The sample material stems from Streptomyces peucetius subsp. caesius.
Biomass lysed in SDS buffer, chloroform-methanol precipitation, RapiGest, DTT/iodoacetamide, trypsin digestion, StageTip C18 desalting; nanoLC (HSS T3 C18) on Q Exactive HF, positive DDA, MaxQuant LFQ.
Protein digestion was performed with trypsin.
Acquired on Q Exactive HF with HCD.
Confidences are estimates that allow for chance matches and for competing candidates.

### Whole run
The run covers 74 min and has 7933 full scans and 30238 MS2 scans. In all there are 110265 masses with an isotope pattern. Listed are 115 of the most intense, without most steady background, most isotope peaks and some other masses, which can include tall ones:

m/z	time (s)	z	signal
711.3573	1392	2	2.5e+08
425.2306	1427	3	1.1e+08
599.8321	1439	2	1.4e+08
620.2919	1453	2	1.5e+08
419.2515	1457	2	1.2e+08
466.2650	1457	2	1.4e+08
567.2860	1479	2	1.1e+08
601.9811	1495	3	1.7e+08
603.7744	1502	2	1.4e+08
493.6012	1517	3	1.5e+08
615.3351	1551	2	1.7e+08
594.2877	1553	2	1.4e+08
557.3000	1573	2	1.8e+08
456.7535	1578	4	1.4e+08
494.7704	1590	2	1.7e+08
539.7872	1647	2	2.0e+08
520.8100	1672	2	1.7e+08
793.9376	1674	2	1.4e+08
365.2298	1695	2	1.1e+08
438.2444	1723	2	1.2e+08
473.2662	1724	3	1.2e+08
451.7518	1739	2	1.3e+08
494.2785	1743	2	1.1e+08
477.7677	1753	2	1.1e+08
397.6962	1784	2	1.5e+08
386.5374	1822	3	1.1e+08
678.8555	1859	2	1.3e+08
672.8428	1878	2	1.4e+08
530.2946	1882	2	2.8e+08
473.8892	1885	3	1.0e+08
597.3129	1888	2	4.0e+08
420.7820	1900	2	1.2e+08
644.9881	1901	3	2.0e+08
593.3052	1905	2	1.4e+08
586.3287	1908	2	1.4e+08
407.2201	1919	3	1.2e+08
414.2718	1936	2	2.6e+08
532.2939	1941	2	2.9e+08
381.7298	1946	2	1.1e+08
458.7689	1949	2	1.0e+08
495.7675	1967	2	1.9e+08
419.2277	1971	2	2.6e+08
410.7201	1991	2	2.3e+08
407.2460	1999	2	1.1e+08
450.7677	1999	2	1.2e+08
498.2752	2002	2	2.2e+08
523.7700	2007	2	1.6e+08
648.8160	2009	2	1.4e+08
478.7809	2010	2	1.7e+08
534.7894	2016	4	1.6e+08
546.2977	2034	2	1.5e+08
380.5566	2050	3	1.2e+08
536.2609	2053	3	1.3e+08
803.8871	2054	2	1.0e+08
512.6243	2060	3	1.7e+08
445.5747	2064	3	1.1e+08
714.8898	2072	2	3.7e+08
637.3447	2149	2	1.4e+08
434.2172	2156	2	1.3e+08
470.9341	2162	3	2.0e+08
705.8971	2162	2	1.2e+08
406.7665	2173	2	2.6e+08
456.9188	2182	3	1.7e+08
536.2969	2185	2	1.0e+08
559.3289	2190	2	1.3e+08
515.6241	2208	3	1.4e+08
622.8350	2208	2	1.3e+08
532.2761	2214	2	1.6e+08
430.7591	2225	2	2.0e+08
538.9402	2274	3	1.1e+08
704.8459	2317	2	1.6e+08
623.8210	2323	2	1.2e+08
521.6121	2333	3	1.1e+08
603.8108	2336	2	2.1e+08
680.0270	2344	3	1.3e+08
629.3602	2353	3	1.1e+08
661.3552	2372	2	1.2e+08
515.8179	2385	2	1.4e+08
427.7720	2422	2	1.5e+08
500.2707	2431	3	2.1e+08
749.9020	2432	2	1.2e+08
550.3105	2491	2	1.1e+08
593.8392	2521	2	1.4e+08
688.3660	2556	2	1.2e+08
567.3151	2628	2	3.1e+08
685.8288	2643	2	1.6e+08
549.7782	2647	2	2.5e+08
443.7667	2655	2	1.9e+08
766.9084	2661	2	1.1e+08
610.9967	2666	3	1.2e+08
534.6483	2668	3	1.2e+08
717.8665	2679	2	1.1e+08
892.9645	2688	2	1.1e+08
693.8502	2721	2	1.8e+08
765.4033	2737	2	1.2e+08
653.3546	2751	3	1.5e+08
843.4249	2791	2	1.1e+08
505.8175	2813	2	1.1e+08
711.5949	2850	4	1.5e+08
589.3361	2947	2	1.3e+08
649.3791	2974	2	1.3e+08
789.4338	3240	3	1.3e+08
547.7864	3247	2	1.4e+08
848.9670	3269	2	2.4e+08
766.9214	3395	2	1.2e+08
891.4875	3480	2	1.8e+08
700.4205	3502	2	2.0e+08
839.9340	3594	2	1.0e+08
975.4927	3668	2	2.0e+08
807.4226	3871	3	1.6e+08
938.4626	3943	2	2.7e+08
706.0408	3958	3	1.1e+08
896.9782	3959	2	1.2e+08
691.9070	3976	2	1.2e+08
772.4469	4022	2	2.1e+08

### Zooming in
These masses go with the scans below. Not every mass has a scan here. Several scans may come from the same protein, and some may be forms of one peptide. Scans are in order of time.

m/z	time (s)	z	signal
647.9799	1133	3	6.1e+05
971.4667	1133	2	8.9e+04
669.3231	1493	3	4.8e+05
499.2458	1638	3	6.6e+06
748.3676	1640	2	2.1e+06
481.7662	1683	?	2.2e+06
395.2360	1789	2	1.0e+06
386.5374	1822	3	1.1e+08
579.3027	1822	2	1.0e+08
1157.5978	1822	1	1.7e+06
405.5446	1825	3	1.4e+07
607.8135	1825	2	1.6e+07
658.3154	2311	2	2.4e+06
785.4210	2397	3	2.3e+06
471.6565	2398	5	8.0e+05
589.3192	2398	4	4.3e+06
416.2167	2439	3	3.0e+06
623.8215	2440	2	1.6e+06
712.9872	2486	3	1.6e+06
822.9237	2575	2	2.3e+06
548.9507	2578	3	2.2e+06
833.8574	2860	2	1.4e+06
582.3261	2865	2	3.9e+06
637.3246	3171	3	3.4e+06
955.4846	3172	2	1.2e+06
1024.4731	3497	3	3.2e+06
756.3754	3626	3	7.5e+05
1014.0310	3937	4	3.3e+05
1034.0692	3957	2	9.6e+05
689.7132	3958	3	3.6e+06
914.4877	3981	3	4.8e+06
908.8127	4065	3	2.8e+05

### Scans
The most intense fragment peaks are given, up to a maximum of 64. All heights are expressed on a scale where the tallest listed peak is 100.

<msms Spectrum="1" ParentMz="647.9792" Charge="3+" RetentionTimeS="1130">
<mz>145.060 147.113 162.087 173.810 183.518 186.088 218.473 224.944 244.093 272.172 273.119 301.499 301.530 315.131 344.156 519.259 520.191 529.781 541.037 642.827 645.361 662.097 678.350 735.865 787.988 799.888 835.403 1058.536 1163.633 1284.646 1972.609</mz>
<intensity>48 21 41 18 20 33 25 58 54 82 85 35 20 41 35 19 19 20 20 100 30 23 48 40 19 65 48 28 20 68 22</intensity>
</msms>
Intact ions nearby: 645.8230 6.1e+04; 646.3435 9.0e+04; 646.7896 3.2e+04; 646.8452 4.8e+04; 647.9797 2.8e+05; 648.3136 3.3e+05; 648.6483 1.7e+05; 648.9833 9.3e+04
Possible peptides:
  SGQAGADAPEGAERPAASTAK 90%
Fragment assignments:
ion	m/z
b2	145.060
y1	147.113
internal-GQ	186.088
internal-GAD	244.093
b3	273.119
internal-AGAD	315.131
b4	344.156
y11++	529.781
y13++	642.827
y7	645.361
y14++	678.350
y15++	735.865
y17++	799.888
y18++	835.403
y13	1284.646

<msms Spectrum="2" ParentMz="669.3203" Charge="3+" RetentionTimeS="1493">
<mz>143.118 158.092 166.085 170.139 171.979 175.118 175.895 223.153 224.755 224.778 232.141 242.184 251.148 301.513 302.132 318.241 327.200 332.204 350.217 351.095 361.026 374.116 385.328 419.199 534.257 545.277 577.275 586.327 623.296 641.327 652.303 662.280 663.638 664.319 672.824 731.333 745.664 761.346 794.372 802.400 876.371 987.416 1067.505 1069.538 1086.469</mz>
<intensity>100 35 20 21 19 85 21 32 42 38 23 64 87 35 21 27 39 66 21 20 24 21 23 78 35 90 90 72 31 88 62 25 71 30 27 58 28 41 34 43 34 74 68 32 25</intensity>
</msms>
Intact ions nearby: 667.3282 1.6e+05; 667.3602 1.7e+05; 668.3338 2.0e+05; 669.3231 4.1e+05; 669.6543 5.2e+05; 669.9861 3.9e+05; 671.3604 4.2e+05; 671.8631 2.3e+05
Possible peptides:
  RFN[Deamidated]GGEAQRLDTDAGGQGR 40%
Fragment assignments:
ion	m/z
y1-NH3	158.092
y1	175.118
y2	232.141
b3	419.199
y6	545.277
b11++	623.296
b6	662.280
precursor-NH3+++	663.638
y13-NH3++	664.319
y13++	672.824
b13++	731.333
y8	761.346
y16++	794.372
y9	876.371

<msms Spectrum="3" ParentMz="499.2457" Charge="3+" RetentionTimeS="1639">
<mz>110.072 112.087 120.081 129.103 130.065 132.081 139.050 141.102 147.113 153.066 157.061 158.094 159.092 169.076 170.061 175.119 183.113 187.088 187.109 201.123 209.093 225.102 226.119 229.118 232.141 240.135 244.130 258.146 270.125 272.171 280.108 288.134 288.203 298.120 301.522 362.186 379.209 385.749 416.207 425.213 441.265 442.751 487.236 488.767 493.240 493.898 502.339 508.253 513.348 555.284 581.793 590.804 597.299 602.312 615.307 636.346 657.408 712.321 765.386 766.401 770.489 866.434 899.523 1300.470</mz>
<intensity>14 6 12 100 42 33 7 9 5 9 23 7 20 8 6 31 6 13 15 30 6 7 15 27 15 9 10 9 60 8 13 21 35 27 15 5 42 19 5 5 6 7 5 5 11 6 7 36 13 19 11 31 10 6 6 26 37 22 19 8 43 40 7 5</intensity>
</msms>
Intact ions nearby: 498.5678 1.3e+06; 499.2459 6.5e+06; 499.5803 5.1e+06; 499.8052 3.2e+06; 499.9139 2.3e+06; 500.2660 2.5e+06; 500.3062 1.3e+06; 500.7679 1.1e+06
Possible peptides:
  EWADKTEKEFGR 99%
Fragment assignments:
ion	m/z
immonium R-NH3	112.087
immonium F	120.081
y1-NH3	158.094
immonium W	159.092
y1	175.119
y2	232.141
a2	288.134
b2-H2O	298.120
y3-NH3	362.186
y3	379.209
y7-NH3++	425.213
y8-H2O++	488.767
precursor-H2O+++	493.240
y4	508.253
y9++	555.284
y10-H2O++	581.793
y10++	590.804
y5	636.346
y6	765.386
y7	866.434

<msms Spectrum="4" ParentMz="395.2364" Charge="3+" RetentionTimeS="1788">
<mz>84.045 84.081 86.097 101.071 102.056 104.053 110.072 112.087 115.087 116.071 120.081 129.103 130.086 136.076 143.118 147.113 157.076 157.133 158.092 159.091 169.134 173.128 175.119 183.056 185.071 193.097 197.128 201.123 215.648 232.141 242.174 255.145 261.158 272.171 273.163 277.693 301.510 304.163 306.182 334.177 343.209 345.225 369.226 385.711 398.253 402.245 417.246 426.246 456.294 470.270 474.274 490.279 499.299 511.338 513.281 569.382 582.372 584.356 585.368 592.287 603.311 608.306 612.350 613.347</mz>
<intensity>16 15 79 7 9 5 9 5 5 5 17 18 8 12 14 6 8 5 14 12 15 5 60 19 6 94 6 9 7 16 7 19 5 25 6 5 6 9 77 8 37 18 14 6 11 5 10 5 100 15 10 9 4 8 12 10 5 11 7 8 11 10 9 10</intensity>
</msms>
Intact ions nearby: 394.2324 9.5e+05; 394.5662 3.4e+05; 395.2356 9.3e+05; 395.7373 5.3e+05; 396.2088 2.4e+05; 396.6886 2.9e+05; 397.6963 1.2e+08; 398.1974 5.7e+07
Possible peptides:
  RLQLSSGPAVR 45%
Fragment assignments:
ion	m/z
immonium Q-NH3	84.045
immonium L/I	86.097
immonium Q	101.071
immonium R-NH3	112.087
y1-NH3	158.092
y1	175.119
b6++	343.209
y3	345.225
b3	398.253
y5	499.299
b4	511.338

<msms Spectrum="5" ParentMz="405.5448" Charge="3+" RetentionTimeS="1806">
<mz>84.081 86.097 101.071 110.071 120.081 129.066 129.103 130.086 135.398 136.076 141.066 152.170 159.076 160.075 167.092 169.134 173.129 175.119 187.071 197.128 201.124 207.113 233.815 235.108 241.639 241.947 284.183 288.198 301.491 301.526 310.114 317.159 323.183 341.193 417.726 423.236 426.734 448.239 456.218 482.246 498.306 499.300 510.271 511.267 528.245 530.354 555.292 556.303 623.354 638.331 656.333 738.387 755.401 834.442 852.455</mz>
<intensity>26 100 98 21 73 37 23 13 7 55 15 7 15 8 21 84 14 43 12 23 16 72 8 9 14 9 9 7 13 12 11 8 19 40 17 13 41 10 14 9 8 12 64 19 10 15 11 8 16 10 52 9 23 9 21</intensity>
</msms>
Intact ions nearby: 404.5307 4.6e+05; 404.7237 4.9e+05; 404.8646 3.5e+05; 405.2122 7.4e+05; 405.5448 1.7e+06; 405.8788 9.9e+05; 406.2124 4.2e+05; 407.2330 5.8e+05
Possible peptides:
  GASFPVTVDH[Carbamidomethyl]K 75%
Fragment assignments:
ion	m/z
immonium K-NH3	84.081
a2	101.071
immonium H	110.071
immonium F	120.081
b2	129.066
y1-H2O	129.103
y1-NH3	130.086
y2-H2O	323.183
y2	341.193
y7-H2O++	417.726
y7++	426.734
y3	456.218
y4	555.292
y5-H2O	638.331
y5	656.333
y6-NH3	738.387
y6	755.401
y7-H2O	834.442
y7	852.455

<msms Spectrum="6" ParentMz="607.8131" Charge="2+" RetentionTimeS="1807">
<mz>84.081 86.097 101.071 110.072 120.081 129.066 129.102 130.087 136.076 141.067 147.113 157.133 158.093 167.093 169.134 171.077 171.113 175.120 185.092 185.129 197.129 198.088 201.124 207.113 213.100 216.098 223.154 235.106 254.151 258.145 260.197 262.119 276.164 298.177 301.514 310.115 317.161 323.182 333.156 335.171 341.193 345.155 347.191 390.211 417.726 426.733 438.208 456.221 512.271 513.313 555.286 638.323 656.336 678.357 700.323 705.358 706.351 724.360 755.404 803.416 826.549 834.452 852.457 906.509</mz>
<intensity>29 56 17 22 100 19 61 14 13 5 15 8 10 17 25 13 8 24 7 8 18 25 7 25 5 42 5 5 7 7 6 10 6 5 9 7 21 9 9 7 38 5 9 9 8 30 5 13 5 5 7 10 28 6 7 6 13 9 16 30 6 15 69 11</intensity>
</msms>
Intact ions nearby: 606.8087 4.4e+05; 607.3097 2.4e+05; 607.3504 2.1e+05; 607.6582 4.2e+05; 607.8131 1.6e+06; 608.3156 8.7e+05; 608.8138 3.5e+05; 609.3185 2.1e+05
Possible peptides:
  GASFPVTVDH[Carbamidomethyl]K 75%
Fragment assignments:
ion	m/z
immonium K-NH3	84.081
a2	101.071
immonium H	110.072
immonium F	120.081
b2	129.066
y1-H2O	129.102
y1-NH3	130.087
y1	147.113
internal-PV-CO	169.134
internal-PV	197.129
b3-H2O	198.088
internal-VT	201.124
internal-SF-CO	207.113
b3	216.098
internal-SF	235.106
internal-PVT	298.177
internal-DH[Carbamidomethyl]	310.115
y2-H2O	323.182
y2	341.193
b4-H2O	345.155
y7-H2O++	417.726
y7++	426.733
y3-H2O	438.208
y3	456.221
internal-PVTVD	512.271
y4	555.286
y5-H2O	638.323
y5	656.336
internal-PVTVDH[Carbamidomethyl]	706.351
y6	755.404
y7-H2O	834.452
y7	852.457

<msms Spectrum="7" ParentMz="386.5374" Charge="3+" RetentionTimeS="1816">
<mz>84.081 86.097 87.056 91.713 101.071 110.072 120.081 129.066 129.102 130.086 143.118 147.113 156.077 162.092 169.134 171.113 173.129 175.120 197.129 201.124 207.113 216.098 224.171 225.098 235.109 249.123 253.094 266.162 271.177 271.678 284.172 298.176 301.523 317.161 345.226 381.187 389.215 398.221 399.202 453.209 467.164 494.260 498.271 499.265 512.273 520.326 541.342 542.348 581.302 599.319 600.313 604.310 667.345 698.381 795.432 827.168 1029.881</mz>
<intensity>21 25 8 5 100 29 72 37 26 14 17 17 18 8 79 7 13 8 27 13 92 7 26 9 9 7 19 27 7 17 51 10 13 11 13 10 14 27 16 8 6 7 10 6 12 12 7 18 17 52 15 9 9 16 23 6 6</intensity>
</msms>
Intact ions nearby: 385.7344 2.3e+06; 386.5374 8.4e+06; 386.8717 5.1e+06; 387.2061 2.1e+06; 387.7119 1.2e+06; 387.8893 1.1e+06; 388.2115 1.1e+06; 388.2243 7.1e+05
Possible peptides:
  GASFPVTVDHK 99%
Fragment assignments:
ion	m/z
immonium K-NH3	84.081
a2	101.071
immonium H	110.072
immonium F	120.081
b2	129.066
y1-H2O	129.102
y1-NH3	130.086
y1	147.113
internal-PV-CO	169.134
internal-VT-CO	173.129
internal-PV	197.129
internal-VT	201.124
internal-SF-CO	207.113
b3	216.098
internal-DH-CO	225.098
internal-SF	235.109
internal-DH	253.094
y2-H2O	266.162
y2	284.172
internal-PVT	298.176
y3-H2O	381.187
y7-H2O++	389.215
y7++	398.221
y3	399.202
internal-TVDH	453.209
y4	498.271
internal-PVTVD	512.273
y5-H2O	581.302
y5	599.319
y6	698.381
y7	795.432

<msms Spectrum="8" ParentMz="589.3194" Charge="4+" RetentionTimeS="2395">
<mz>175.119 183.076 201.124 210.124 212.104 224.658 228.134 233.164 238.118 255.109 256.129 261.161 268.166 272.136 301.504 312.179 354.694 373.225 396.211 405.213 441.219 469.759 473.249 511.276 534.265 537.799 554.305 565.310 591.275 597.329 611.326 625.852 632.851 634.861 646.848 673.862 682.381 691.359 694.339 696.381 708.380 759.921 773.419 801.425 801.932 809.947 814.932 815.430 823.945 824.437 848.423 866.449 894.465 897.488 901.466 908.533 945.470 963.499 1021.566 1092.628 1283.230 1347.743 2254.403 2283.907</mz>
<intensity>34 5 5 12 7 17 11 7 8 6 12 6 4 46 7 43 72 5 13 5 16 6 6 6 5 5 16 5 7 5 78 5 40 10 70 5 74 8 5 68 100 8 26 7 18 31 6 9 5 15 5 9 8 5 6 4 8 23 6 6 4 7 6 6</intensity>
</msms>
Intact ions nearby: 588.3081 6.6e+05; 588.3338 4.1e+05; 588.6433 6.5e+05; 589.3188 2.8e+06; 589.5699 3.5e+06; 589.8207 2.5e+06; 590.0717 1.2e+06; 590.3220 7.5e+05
Possible peptides:
  RDPQTLARPWAVPGTPGLEHR 99%
Fragment assignments:
ion	m/z
y1	175.119
internal-PGT-H2O	238.118
b2-NH3	255.109
internal-PGT	256.129
internal-AVP	268.166
b2	272.136
y2	312.179
y6++	354.694
y7-H2O++	396.211
y7++	405.213
y3	441.219
b8++	469.759
y9-H2O++	473.249
internal-ARPW	511.276
internal-PGLEH	534.265
y4	554.305
y5	611.326
b11++	646.848
y6-NH3	691.359
b12++	696.381
y6	708.380
b14++	773.419
b15-H2O++	814.932
b15-NH3++	815.430
b15++	823.945
y8	866.449
y9	963.499

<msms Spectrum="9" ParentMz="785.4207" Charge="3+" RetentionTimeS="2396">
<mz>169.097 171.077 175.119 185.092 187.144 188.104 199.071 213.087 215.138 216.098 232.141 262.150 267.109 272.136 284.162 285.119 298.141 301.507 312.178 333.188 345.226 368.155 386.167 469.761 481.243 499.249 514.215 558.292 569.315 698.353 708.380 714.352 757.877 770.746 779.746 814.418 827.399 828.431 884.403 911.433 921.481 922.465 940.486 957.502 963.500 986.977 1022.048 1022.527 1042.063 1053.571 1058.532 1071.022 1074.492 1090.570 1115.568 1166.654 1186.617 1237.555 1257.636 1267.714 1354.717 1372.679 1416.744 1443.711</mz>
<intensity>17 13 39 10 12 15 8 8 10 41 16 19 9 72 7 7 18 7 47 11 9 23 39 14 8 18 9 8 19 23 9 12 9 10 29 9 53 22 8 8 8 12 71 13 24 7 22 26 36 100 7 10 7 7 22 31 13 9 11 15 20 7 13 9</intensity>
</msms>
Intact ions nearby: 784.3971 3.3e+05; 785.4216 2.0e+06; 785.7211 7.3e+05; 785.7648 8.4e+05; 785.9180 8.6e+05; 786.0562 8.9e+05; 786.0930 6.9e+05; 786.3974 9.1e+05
The same neutral mass as scan 8, at another charge and at about the same time. Recurring here: scan 8's b2, b8++, y1, y2, y6 and y9.
Possible peptides:
  RDPQTLARPWAVPGTPGLEHR 90%
Fragment assignments:
ion	m/z
y1	175.119
b2	272.136
y2	312.178
b8++	469.761
y6	708.380
precursor-NH3+++	779.746
b8-NH3	921.481
y9	963.500
b19++	1022.048
y19++	1042.063
b20++	1090.570
y13	1416.744

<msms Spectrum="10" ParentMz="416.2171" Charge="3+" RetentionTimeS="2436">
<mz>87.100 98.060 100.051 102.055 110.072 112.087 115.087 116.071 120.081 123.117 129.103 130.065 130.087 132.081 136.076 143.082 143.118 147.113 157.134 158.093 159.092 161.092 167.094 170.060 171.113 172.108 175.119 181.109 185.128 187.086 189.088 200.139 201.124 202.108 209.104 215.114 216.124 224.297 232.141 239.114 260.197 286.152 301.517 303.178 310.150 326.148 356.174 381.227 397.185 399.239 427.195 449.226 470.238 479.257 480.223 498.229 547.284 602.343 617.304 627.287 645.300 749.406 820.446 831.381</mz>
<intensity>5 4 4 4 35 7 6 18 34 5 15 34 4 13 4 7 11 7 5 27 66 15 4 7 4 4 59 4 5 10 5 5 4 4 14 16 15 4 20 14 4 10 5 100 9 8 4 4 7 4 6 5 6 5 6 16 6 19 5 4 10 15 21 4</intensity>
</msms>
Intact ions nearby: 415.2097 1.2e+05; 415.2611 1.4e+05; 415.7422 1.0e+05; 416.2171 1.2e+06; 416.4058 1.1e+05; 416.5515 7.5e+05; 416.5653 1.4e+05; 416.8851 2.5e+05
Possible peptides:
  TSTHAFWLAGR 99%
Fragment assignments:
ion	m/z
immonium H	110.072
immonium R-NH3	112.087
immonium F	120.081
internal-LA-CO	157.134
y1-NH3	158.093
immonium W	159.092
a2	161.092
y1	175.119
internal-HA-CO	181.109
internal-LA	185.128
b2	189.088
internal-HA	209.104
y2-NH3	215.114
y2	232.141
internal-TH	239.114
y3-NH3	286.152
y3	303.178
internal-THA	310.150
internal-STH	326.148
internal-HAF	356.174
internal-STHA	397.185
y4-NH3	399.239
b4	427.195
a5	470.238
y8++	479.257
b5-H2O	480.223
b5	498.229
y5	602.343
a6	617.304
b6-H2O	627.287
b6	645.300
y6	749.406
y7	820.446
b7	831.381

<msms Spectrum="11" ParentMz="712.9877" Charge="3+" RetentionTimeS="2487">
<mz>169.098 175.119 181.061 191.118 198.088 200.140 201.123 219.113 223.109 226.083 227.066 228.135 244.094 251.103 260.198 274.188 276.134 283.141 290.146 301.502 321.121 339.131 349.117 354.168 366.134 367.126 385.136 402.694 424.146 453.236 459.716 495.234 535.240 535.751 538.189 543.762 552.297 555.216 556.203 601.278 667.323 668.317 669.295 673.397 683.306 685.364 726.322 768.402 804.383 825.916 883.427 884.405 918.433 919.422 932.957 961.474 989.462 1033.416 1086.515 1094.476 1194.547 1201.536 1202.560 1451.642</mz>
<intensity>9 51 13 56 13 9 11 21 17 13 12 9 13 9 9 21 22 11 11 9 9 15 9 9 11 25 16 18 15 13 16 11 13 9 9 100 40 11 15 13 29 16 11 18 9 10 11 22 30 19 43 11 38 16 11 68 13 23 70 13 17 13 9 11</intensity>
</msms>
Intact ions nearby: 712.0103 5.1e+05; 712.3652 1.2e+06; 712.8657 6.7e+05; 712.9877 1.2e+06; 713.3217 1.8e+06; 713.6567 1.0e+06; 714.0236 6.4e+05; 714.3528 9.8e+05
Possible peptides:
  QDGTGNISYDPANHDFMVR 99%
Fragment assignments:
ion	m/z
internal-PA	169.098
y1	175.119
internal-NI-CO	200.140
internal-IS	201.123
internal-SY-CO	223.109
b2-H2O	226.083
b2-NH3	227.066
internal-NI	228.135
b2	244.094
internal-SY	251.103
y2	274.188
internal-PAN	283.141
b4-NH3	385.136
y6++	402.694
y7++	459.716
y8++	495.234
y9++	543.762
y4	552.297
b6-H2O	555.216
b6-NH3	556.203
y10++	601.278
y5	667.323
y12++	726.322
y6	804.383
y7	918.433
y8	989.462
b10-H2O	1033.416
y9	1086.515
y10	1201.536
y12	1451.642

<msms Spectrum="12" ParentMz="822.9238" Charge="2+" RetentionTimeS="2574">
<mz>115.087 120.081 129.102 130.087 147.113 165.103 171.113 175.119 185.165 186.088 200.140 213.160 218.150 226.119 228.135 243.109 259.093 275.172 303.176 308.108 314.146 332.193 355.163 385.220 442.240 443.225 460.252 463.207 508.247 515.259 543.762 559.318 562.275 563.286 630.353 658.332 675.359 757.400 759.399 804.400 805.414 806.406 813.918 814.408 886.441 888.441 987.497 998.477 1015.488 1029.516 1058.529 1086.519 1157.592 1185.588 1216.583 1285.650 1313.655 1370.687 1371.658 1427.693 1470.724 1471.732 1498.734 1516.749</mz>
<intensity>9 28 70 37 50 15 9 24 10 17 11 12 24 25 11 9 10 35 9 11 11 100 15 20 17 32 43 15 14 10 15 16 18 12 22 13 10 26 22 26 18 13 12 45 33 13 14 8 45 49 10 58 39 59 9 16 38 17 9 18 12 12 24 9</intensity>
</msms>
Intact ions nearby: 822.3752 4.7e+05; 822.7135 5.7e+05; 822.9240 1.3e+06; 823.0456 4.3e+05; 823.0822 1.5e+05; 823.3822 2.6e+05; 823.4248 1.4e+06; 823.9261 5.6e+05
Possible peptides: no confident match

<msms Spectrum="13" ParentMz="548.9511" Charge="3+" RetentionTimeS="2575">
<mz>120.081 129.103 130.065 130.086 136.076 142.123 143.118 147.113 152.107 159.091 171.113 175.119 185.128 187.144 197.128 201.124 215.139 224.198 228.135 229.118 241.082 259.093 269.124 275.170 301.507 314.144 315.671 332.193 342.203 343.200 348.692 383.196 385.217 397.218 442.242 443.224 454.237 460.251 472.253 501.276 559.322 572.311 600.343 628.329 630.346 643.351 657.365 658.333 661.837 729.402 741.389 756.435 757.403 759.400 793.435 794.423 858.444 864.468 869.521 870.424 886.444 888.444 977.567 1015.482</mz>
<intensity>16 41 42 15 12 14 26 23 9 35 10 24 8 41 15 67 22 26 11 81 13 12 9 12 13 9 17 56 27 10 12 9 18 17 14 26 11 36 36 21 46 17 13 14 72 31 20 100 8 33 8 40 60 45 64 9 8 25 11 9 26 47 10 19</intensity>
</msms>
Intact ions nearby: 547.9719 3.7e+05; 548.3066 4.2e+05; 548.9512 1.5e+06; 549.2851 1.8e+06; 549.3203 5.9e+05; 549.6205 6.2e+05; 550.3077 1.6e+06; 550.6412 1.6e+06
Possible peptides: none found

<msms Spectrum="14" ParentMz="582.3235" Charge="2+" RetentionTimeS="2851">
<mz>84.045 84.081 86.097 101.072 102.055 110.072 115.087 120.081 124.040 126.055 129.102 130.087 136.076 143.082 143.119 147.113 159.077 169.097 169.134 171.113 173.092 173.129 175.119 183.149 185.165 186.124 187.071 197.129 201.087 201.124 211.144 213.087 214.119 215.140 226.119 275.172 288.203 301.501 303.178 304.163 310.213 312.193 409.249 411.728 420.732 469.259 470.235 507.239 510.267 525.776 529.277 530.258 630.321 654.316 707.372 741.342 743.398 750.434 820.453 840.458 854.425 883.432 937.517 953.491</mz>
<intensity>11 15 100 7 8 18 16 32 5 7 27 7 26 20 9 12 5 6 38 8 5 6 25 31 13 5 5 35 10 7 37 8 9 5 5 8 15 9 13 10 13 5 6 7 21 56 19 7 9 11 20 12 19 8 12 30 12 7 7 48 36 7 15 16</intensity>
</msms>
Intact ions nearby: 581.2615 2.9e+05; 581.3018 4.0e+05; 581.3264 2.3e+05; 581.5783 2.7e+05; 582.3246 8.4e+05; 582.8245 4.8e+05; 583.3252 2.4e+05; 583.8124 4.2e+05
Possible peptides:
  LPVISFTGSDK 90%
Fragment assignments:
ion	m/z
immonium K-NH3	84.081
immonium L/I	86.097
immonium F	120.081
y1-H2O	129.102
y1-NH3	130.087
y1	147.113
a2	183.149
b2	211.144
b3	310.213
y5	507.239
y10++	525.776
y6	654.316
y7	741.342
y8	854.425
y9	953.491

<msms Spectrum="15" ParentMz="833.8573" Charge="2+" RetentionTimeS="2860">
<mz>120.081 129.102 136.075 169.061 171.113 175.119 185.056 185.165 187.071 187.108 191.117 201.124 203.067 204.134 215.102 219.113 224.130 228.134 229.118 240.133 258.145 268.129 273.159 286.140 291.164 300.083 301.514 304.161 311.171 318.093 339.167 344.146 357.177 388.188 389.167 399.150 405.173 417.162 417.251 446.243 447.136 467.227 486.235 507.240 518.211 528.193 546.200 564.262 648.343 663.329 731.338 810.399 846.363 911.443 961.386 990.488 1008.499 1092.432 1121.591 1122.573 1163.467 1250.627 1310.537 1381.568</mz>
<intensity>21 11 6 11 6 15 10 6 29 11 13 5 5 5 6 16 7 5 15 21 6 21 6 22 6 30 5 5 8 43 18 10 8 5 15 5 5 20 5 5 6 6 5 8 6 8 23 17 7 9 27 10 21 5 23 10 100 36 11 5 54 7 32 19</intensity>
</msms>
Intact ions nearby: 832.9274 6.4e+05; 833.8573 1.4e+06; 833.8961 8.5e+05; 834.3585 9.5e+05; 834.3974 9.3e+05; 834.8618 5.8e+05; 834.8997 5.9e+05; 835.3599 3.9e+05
Possible peptides:
  EGVAFAMDDYTYER 99%
Fragment assignments:
ion	m/z
immonium F	120.081
immonium Y	136.075
b2-H2O	169.061
internal-VA	171.113
y1	175.119
b2	187.071
internal-AF-CO	191.117
internal-AF	219.113
internal-GVA	228.134
a3	258.145
b3-H2O	268.129
b3	286.140
y2	304.161
b4-H2O	339.167
b4	357.177
y3	467.227
b5-H2O	486.235
y5	731.338
y6	846.363
y7	961.386
y8	1092.432
y9	1163.467
y10	1310.537
y11	1381.568

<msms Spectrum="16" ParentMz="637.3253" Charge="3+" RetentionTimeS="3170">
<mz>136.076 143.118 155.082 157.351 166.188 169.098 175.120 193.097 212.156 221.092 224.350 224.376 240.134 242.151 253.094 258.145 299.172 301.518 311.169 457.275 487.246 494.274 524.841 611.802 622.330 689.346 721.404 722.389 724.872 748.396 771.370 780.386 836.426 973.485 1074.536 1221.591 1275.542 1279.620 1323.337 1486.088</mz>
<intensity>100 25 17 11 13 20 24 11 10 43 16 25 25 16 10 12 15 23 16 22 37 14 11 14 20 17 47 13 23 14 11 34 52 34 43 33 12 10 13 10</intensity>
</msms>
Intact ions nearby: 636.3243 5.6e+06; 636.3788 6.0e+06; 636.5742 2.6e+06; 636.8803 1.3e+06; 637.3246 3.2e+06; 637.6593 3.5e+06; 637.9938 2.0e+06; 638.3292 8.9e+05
Possible peptides:
  YGLQAGVFTHDVQTAFR 99%
Fragment assignments:
ion	m/z
immonium Y	136.076
y1	175.120
a2	193.097
b2	221.092
internal-LQ	242.151
internal-HD	253.094
internal-GLQ	299.172
y8++	487.246
y4	494.274
y5	622.330
y12++	689.346
y6	721.404
y13++	724.872
y14-NH3++	780.386
b8	836.426
y8	973.485
b10	1074.536
y10	1221.591

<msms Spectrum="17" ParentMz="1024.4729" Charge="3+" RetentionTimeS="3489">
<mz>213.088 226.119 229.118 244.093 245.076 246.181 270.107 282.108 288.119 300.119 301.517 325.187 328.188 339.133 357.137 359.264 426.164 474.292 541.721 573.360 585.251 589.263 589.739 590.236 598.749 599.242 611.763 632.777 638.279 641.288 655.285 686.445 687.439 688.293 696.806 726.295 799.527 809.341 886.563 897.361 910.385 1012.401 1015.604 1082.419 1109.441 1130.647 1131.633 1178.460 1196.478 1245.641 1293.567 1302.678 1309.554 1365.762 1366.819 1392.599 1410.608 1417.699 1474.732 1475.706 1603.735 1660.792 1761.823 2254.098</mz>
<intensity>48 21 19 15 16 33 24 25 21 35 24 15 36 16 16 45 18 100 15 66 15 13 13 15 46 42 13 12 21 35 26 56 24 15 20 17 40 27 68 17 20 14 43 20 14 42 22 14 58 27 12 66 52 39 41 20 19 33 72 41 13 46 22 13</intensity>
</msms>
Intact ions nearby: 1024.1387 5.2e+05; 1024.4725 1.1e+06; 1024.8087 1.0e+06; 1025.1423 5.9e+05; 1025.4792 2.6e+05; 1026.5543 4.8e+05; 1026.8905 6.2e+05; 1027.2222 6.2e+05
Possible peptides: no confident match

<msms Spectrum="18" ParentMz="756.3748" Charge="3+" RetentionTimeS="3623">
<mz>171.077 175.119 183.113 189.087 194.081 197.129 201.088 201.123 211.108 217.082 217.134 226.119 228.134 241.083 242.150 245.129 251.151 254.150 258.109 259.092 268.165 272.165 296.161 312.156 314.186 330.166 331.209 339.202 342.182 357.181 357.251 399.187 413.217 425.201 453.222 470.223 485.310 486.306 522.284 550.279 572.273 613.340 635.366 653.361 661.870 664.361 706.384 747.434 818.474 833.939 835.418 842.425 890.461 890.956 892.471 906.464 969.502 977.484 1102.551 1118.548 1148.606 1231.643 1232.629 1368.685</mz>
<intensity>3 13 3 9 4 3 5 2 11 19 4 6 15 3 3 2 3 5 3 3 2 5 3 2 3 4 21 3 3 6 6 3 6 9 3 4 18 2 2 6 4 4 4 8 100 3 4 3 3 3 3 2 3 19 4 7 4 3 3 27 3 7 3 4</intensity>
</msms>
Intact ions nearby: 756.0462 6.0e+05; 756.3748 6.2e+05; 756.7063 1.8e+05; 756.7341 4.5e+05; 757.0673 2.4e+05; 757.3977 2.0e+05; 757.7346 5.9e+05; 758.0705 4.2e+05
Possible peptides:
  VQEEPPFAHLPDAEFLDGVR selected as M+1 90%
Fragment assignments:
ion	m/z
y1	175.119
b2-NH3	211.108
b2	228.134
y3-NH3	314.186
y3	331.209
internal-PPF	342.182
b3	357.181
internal-PPFA	413.217
internal-PFAH	453.222
internal-PPFAH	550.279
y6	706.384
y7	835.418
y15++	842.425
y16++	890.956
y8	906.464
y10	1118.548
y11	1231.643
y12	1368.685

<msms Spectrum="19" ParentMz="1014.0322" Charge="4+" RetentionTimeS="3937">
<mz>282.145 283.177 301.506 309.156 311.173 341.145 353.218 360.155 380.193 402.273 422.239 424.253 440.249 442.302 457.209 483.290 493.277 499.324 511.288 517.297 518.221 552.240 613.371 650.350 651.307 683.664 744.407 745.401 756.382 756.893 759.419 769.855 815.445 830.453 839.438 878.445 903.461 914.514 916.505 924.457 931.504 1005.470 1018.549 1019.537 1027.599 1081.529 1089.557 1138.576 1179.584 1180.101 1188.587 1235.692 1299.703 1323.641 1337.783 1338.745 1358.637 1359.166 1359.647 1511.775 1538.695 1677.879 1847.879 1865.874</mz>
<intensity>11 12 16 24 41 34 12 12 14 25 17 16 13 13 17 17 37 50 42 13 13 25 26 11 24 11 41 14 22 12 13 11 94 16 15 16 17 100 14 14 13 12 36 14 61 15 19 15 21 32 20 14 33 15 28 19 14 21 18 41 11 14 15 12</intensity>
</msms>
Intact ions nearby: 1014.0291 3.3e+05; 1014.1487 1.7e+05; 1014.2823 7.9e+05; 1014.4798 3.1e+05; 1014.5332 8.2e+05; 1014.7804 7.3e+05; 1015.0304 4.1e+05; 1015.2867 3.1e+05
Possible peptides:
  APAGTLPGVSSFQLHFADHDILTPGDAPNVLVAMNPAALK 90%
Fragment assignments:
ion	m/z
internal-PNV	311.173
internal-PGDA	341.145
internal-PAAL	353.218
b5-H2O	380.193
y4	402.273
internal-PNVL	424.253
internal-PAGTL	440.249
a6	483.290
b6-H2O	493.277
y5	499.324
b6	511.288
internal-PGDAPN	552.240
y6	613.371
b20+++	683.664
y7	744.407
y8	815.445
y17-H2O++	830.453
y17++	839.438
y9	914.514
y10	1027.599
b21++	1081.529
b23-H2O++	1179.584
b23-NH3++	1180.101
b23++	1188.587
y13	1337.783
y17	1677.879
Apparently also in the isolation window: SGEPFPDPISVGYM[Oxidation]YILK/2 at m/z 1015.01, with b5 518.221, y7 903.461, y11 1299.703, y13 1511.775

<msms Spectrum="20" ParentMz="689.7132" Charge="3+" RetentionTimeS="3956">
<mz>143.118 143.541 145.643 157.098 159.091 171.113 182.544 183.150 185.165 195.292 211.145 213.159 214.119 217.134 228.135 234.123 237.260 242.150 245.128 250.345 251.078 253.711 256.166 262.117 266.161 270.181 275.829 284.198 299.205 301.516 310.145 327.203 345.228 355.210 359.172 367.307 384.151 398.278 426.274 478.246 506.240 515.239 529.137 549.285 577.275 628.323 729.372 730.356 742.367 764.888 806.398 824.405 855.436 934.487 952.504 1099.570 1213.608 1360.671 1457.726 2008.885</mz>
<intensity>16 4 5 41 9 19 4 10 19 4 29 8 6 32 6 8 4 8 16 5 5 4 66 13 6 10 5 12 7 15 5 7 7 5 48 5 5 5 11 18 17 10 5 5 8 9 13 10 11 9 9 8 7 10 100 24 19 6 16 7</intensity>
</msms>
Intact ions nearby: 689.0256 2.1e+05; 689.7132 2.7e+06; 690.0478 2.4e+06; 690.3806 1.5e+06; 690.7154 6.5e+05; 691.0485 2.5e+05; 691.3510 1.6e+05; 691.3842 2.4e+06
Possible peptides:
  GVVLGIAPFNFPLNLC[Carbamidomethyl]AHK 99%
Fragment assignments:
ion	m/z
internal-LG-CO	143.118
b2	157.098
internal-LG	171.113
internal-PL-CO	183.150
internal-VL-CO	185.165
internal-PL	211.145
internal-VL	213.159
internal-PF-CO	217.134
internal-LN	228.135
internal-FN-CO	234.123
internal-GIA	242.150
internal-PF	245.128
b3	256.166
internal-FN	262.117
y2-H2O	266.161
internal-VLG	270.181
internal-LGI	284.198
y3	355.210
internal-PFN	359.172
a5	398.278
b5	426.274
internal-PFNF	506.240
y4	515.239
y5	628.323
y12++	729.372
y6	742.367
y13++	764.888
y8	952.504
y9	1099.570
y10	1213.608
y11	1360.671
y12	1457.726

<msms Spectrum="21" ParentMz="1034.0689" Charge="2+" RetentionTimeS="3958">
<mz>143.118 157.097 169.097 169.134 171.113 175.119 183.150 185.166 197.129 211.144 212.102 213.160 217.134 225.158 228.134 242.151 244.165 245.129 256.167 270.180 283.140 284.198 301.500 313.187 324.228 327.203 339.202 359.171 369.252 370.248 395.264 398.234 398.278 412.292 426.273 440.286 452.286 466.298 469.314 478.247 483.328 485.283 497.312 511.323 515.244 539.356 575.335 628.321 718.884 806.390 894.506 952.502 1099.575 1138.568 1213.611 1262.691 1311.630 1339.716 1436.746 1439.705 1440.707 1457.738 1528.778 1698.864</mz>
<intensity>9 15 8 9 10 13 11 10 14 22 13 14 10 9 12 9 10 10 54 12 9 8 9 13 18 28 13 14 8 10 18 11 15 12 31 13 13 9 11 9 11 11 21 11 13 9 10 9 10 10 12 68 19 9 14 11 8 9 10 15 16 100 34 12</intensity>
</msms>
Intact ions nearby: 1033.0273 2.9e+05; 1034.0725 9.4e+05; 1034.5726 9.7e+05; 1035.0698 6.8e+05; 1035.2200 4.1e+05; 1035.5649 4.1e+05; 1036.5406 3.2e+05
Same neutral mass as scan 20, at another charge and at about the same time. Shared peaks include scan 20's b3, b5, y4, y5, y8, y9, y10 and y12.
Possible peptides:
  GVVLGIAPFNFPLNLC[Carbamidomethyl]AHK 99%
Fragment assignments:
ion	m/z
internal-LG-CO	143.118
b2	157.097
internal-AP	169.097
internal-LG	171.113
internal-PL-CO	183.150
internal-VL-CO	185.166
internal-PL	211.144
internal-VL	213.160
internal-PF-CO	217.134
internal-LN	228.134
internal-GIA	242.151
internal-PF	245.129
b3	256.167
internal-VLG	270.180
internal-LGI	284.198
internal-GIAP	339.202
internal-PFN	359.171
b4	369.252
a5	398.278
b5	426.273
y4	515.244
b6	539.356
y5	628.321
y8	952.502
y9	1099.575
y10	1213.611
y12-NH3	1440.707
y12	1457.738
y13	1528.778
y15	1698.864

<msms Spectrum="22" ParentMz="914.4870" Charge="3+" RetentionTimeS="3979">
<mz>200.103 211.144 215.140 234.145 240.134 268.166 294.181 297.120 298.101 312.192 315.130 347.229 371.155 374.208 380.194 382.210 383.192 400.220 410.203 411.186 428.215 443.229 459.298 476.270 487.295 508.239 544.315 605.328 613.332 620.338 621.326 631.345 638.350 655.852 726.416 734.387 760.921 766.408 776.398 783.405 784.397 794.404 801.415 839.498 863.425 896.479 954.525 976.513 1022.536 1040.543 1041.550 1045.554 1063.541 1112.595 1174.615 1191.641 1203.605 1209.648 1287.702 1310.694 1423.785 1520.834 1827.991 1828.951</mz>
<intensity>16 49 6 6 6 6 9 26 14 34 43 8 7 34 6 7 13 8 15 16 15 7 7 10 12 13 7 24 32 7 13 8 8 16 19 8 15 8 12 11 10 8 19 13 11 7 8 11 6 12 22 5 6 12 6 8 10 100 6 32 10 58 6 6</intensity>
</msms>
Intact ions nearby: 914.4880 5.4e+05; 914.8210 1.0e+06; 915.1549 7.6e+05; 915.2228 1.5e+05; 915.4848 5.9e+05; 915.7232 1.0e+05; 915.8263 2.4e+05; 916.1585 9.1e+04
Possible peptides:
  QADLPLYLGSYPITPASDILHELSK 99%
Fragment assignments:
ion	m/z
b2	200.103
internal-LP	211.144
internal-IT	215.140
y2	234.145
internal-PIT-H2O	294.181
b3-H2O	297.120
b3-NH3	298.101
internal-PIT	312.192
b3	315.130
y3	347.229
internal-PASD	371.155
internal-PLY	374.208
internal-LHE	380.194
a4	400.220
b4-H2O	410.203
b4-NH3	411.186
b4	428.215
y4	476.270
internal-LPLY	487.295
b5-NH3	508.239
internal-PLYLG	544.315
y11++	605.328
y5	613.332
b6-H2O	620.338
b6-NH3	621.326
internal-PLYLGS	631.345
b6	638.350
y12++	655.852
y6	726.416
y14++	760.921
b7-H2O	783.405
b7	801.415
y7	839.498
y8	954.525
b10-H2O	1040.543
y9	1041.550
y10	1112.595
y11-H2O	1191.641
b11-H2O	1203.605
y11	1209.648
y12	1310.694
y13	1423.785
y14	1520.834

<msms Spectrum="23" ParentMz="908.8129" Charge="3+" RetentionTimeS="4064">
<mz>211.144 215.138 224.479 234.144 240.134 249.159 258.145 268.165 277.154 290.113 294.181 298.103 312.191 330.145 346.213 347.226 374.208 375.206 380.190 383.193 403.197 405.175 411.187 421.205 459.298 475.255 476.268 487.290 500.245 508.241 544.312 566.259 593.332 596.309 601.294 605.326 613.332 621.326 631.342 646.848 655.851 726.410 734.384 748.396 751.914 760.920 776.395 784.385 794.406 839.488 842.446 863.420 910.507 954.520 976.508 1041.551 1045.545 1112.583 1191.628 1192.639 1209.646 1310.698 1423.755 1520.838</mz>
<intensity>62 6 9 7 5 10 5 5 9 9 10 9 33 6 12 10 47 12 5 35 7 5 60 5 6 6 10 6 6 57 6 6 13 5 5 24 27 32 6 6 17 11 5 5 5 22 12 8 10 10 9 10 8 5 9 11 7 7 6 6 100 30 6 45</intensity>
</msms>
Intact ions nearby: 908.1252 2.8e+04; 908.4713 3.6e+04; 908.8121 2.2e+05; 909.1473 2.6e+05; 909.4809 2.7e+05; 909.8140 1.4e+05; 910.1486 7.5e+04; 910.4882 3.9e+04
Relative to scan 22, this peptide measures about 17.02 Da lighter. The peaks in common include that scan's y10, y11, y11++, y12, y12++, y13, y14 and y14++. Moved by the same mass: scan 22's b3 to 298.103, b4 to 411.187, b6 to 621.326, b7 to 784.385.
Possible peptides:
  [Gln->pyro-Glu]-QADLPLYLGSYPITPASDILHELSK 99%
Fragment assignments:
ion	m/z
internal-LP	211.144
internal-IT	215.138
y2	234.144
internal-LGS-H2O	240.134
internal-LY-CO	249.159
internal-LGS	258.145
internal-LY	277.154
internal-PIT-H2O	294.181
b3	298.103
internal-PIT	312.191
y3	347.226
internal-PLY	374.208
internal-LHE	380.190
a4	383.193
internal-GSYP	405.175
b4	411.187
internal-YLGS	421.205
internal-YPIT	475.255
y4	476.268
internal-LPLY	487.290
b5	508.241
internal-PLYLG	544.312
a6	593.332
y5-NH3	596.309
y11++	605.326
y5	613.332
b6	621.326
internal-PLYLGS	631.342
y12-H2O++	646.848
y12++	655.851
y6	726.410
y14-H2O++	751.914
y14++	760.920
b7	784.385
y7	839.488
y15++	842.446
y8	954.520
y9	1041.551
y10	1112.583
y11-H2O	1191.628
y11-NH3	1192.639
y11	1209.646
y12	1310.698
y13	1423.755
y14	1520.838

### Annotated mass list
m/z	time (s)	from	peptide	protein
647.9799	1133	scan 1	SGQAGADAPEGAERPAASTAK	-
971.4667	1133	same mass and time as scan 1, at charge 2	SGQAGADAPEGAERPAASTAK	-
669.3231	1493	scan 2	RFN[Deamidated]GGEAQRLDTDAGGQGR (only a guess)	Aldehyde dehydrogenase family protein (A0ABY6ICI6), if the peptide is right
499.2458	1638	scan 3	EWADKTEKEFGR	-
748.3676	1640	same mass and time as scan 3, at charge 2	EWADKTEKEFGR	-
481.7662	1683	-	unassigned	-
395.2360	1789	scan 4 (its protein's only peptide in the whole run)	RLQLSSGPAVR (only a guess)	ABC transporter permease (A0ABY6IL49), if the peptide is right (rests on one peptide)
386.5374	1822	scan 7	GASFPVTVDHK	-
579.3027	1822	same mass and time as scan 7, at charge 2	GASFPVTVDHK	-
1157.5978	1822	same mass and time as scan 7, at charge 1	GASFPVTVDHK	-
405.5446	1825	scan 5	GASFPVTVDH[Carbamidomethyl]K (uncertain)	-
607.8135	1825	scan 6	GASFPVTVDH[Carbamidomethyl]K (uncertain)	-
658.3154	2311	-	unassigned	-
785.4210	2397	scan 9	RDPQTLARPWAVPGTPGLEHR	2-oxoacid:acceptor oxidoreductase subunit alpha (A0ABY6I9T6)
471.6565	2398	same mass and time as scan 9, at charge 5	RDPQTLARPWAVPGTPGLEHR	2-oxoacid:acceptor oxidoreductase subunit alpha (A0ABY6I9T6)
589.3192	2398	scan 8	RDPQTLARPWAVPGTPGLEHR	2-oxoacid:acceptor oxidoreductase subunit alpha (A0ABY6I9T6)
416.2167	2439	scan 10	TSTHAFWLAGR	Aldehyde dehydrogenase family protein (A0ABY6ICI6)
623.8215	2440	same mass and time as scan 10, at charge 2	TSTHAFWLAGR	Aldehyde dehydrogenase family protein (A0ABY6ICI6)
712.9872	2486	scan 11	QDGTGNISYDPANHDFMVR	2-oxoacid:acceptor oxidoreductase subunit alpha (A0ABY6I9T6)
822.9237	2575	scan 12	unassigned	-
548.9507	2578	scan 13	unassigned	-
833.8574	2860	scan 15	EGVAFAMDDYTYER	Aldehyde dehydrogenase family protein (A0ABY6ICI6)
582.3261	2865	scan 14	LPVISFTGSDK	Aldehyde dehydrogenase family protein (A0ABY6ICI6)
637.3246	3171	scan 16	YGLQAGVFTHDVQTAFR	Aldehyde dehydrogenase family protein (A0ABY6ICI6)
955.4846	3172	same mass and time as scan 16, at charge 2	YGLQAGVFTHDVQTAFR	Aldehyde dehydrogenase family protein (A0ABY6ICI6)
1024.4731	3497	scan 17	unassigned	-
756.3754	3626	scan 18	VQEEPPFAHLPDAEFLDGVR selected as M+1	-
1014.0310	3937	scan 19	APAGTLPGVSSFQLHFADHDILTPGDAPNVLVAMNPAALK	2-oxoacid:acceptor oxidoreductase subunit alpha (A0ABY6I9T6)
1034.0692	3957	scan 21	GVVLGIAPFNFPLNLC[Carbamidomethyl]AHK	Aldehyde dehydrogenase family protein (A0ABY6ICI6)
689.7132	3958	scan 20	GVVLGIAPFNFPLNLC[Carbamidomethyl]AHK	Aldehyde dehydrogenase family protein (A0ABY6ICI6)
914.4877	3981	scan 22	QADLPLYLGSYPITPASDILHELSK	2-oxoacid:acceptor oxidoreductase subunit alpha (A0ABY6I9T6)
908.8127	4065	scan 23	[Gln->pyro-Glu]-QADLPLYLGSYPITPASDILHELSK	2-oxoacid:acceptor oxidoreductase subunit alpha (A0ABY6I9T6)

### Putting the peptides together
- Scans 8, 9, 11, 19, 22 and 23: 4 peptides of 2-oxoacid:acceptor oxidoreductase subunit alpha (OGH68_21405, A0ABY6I9T6). These scans cover residues 83-122, 284-308, 480-500 and 507-525 of its 648 residues.
- Scans 10, 14, 15, 16, 20 and 21: 5 peptides of Aldehyde dehydrogenase family protein (OGH68_26820, A0ABY6ICI6). These scans cover residues 2-12, 145-163, 222-232, 407-423 and 459-472 of its 481 residues. Scan 2 may belong here too.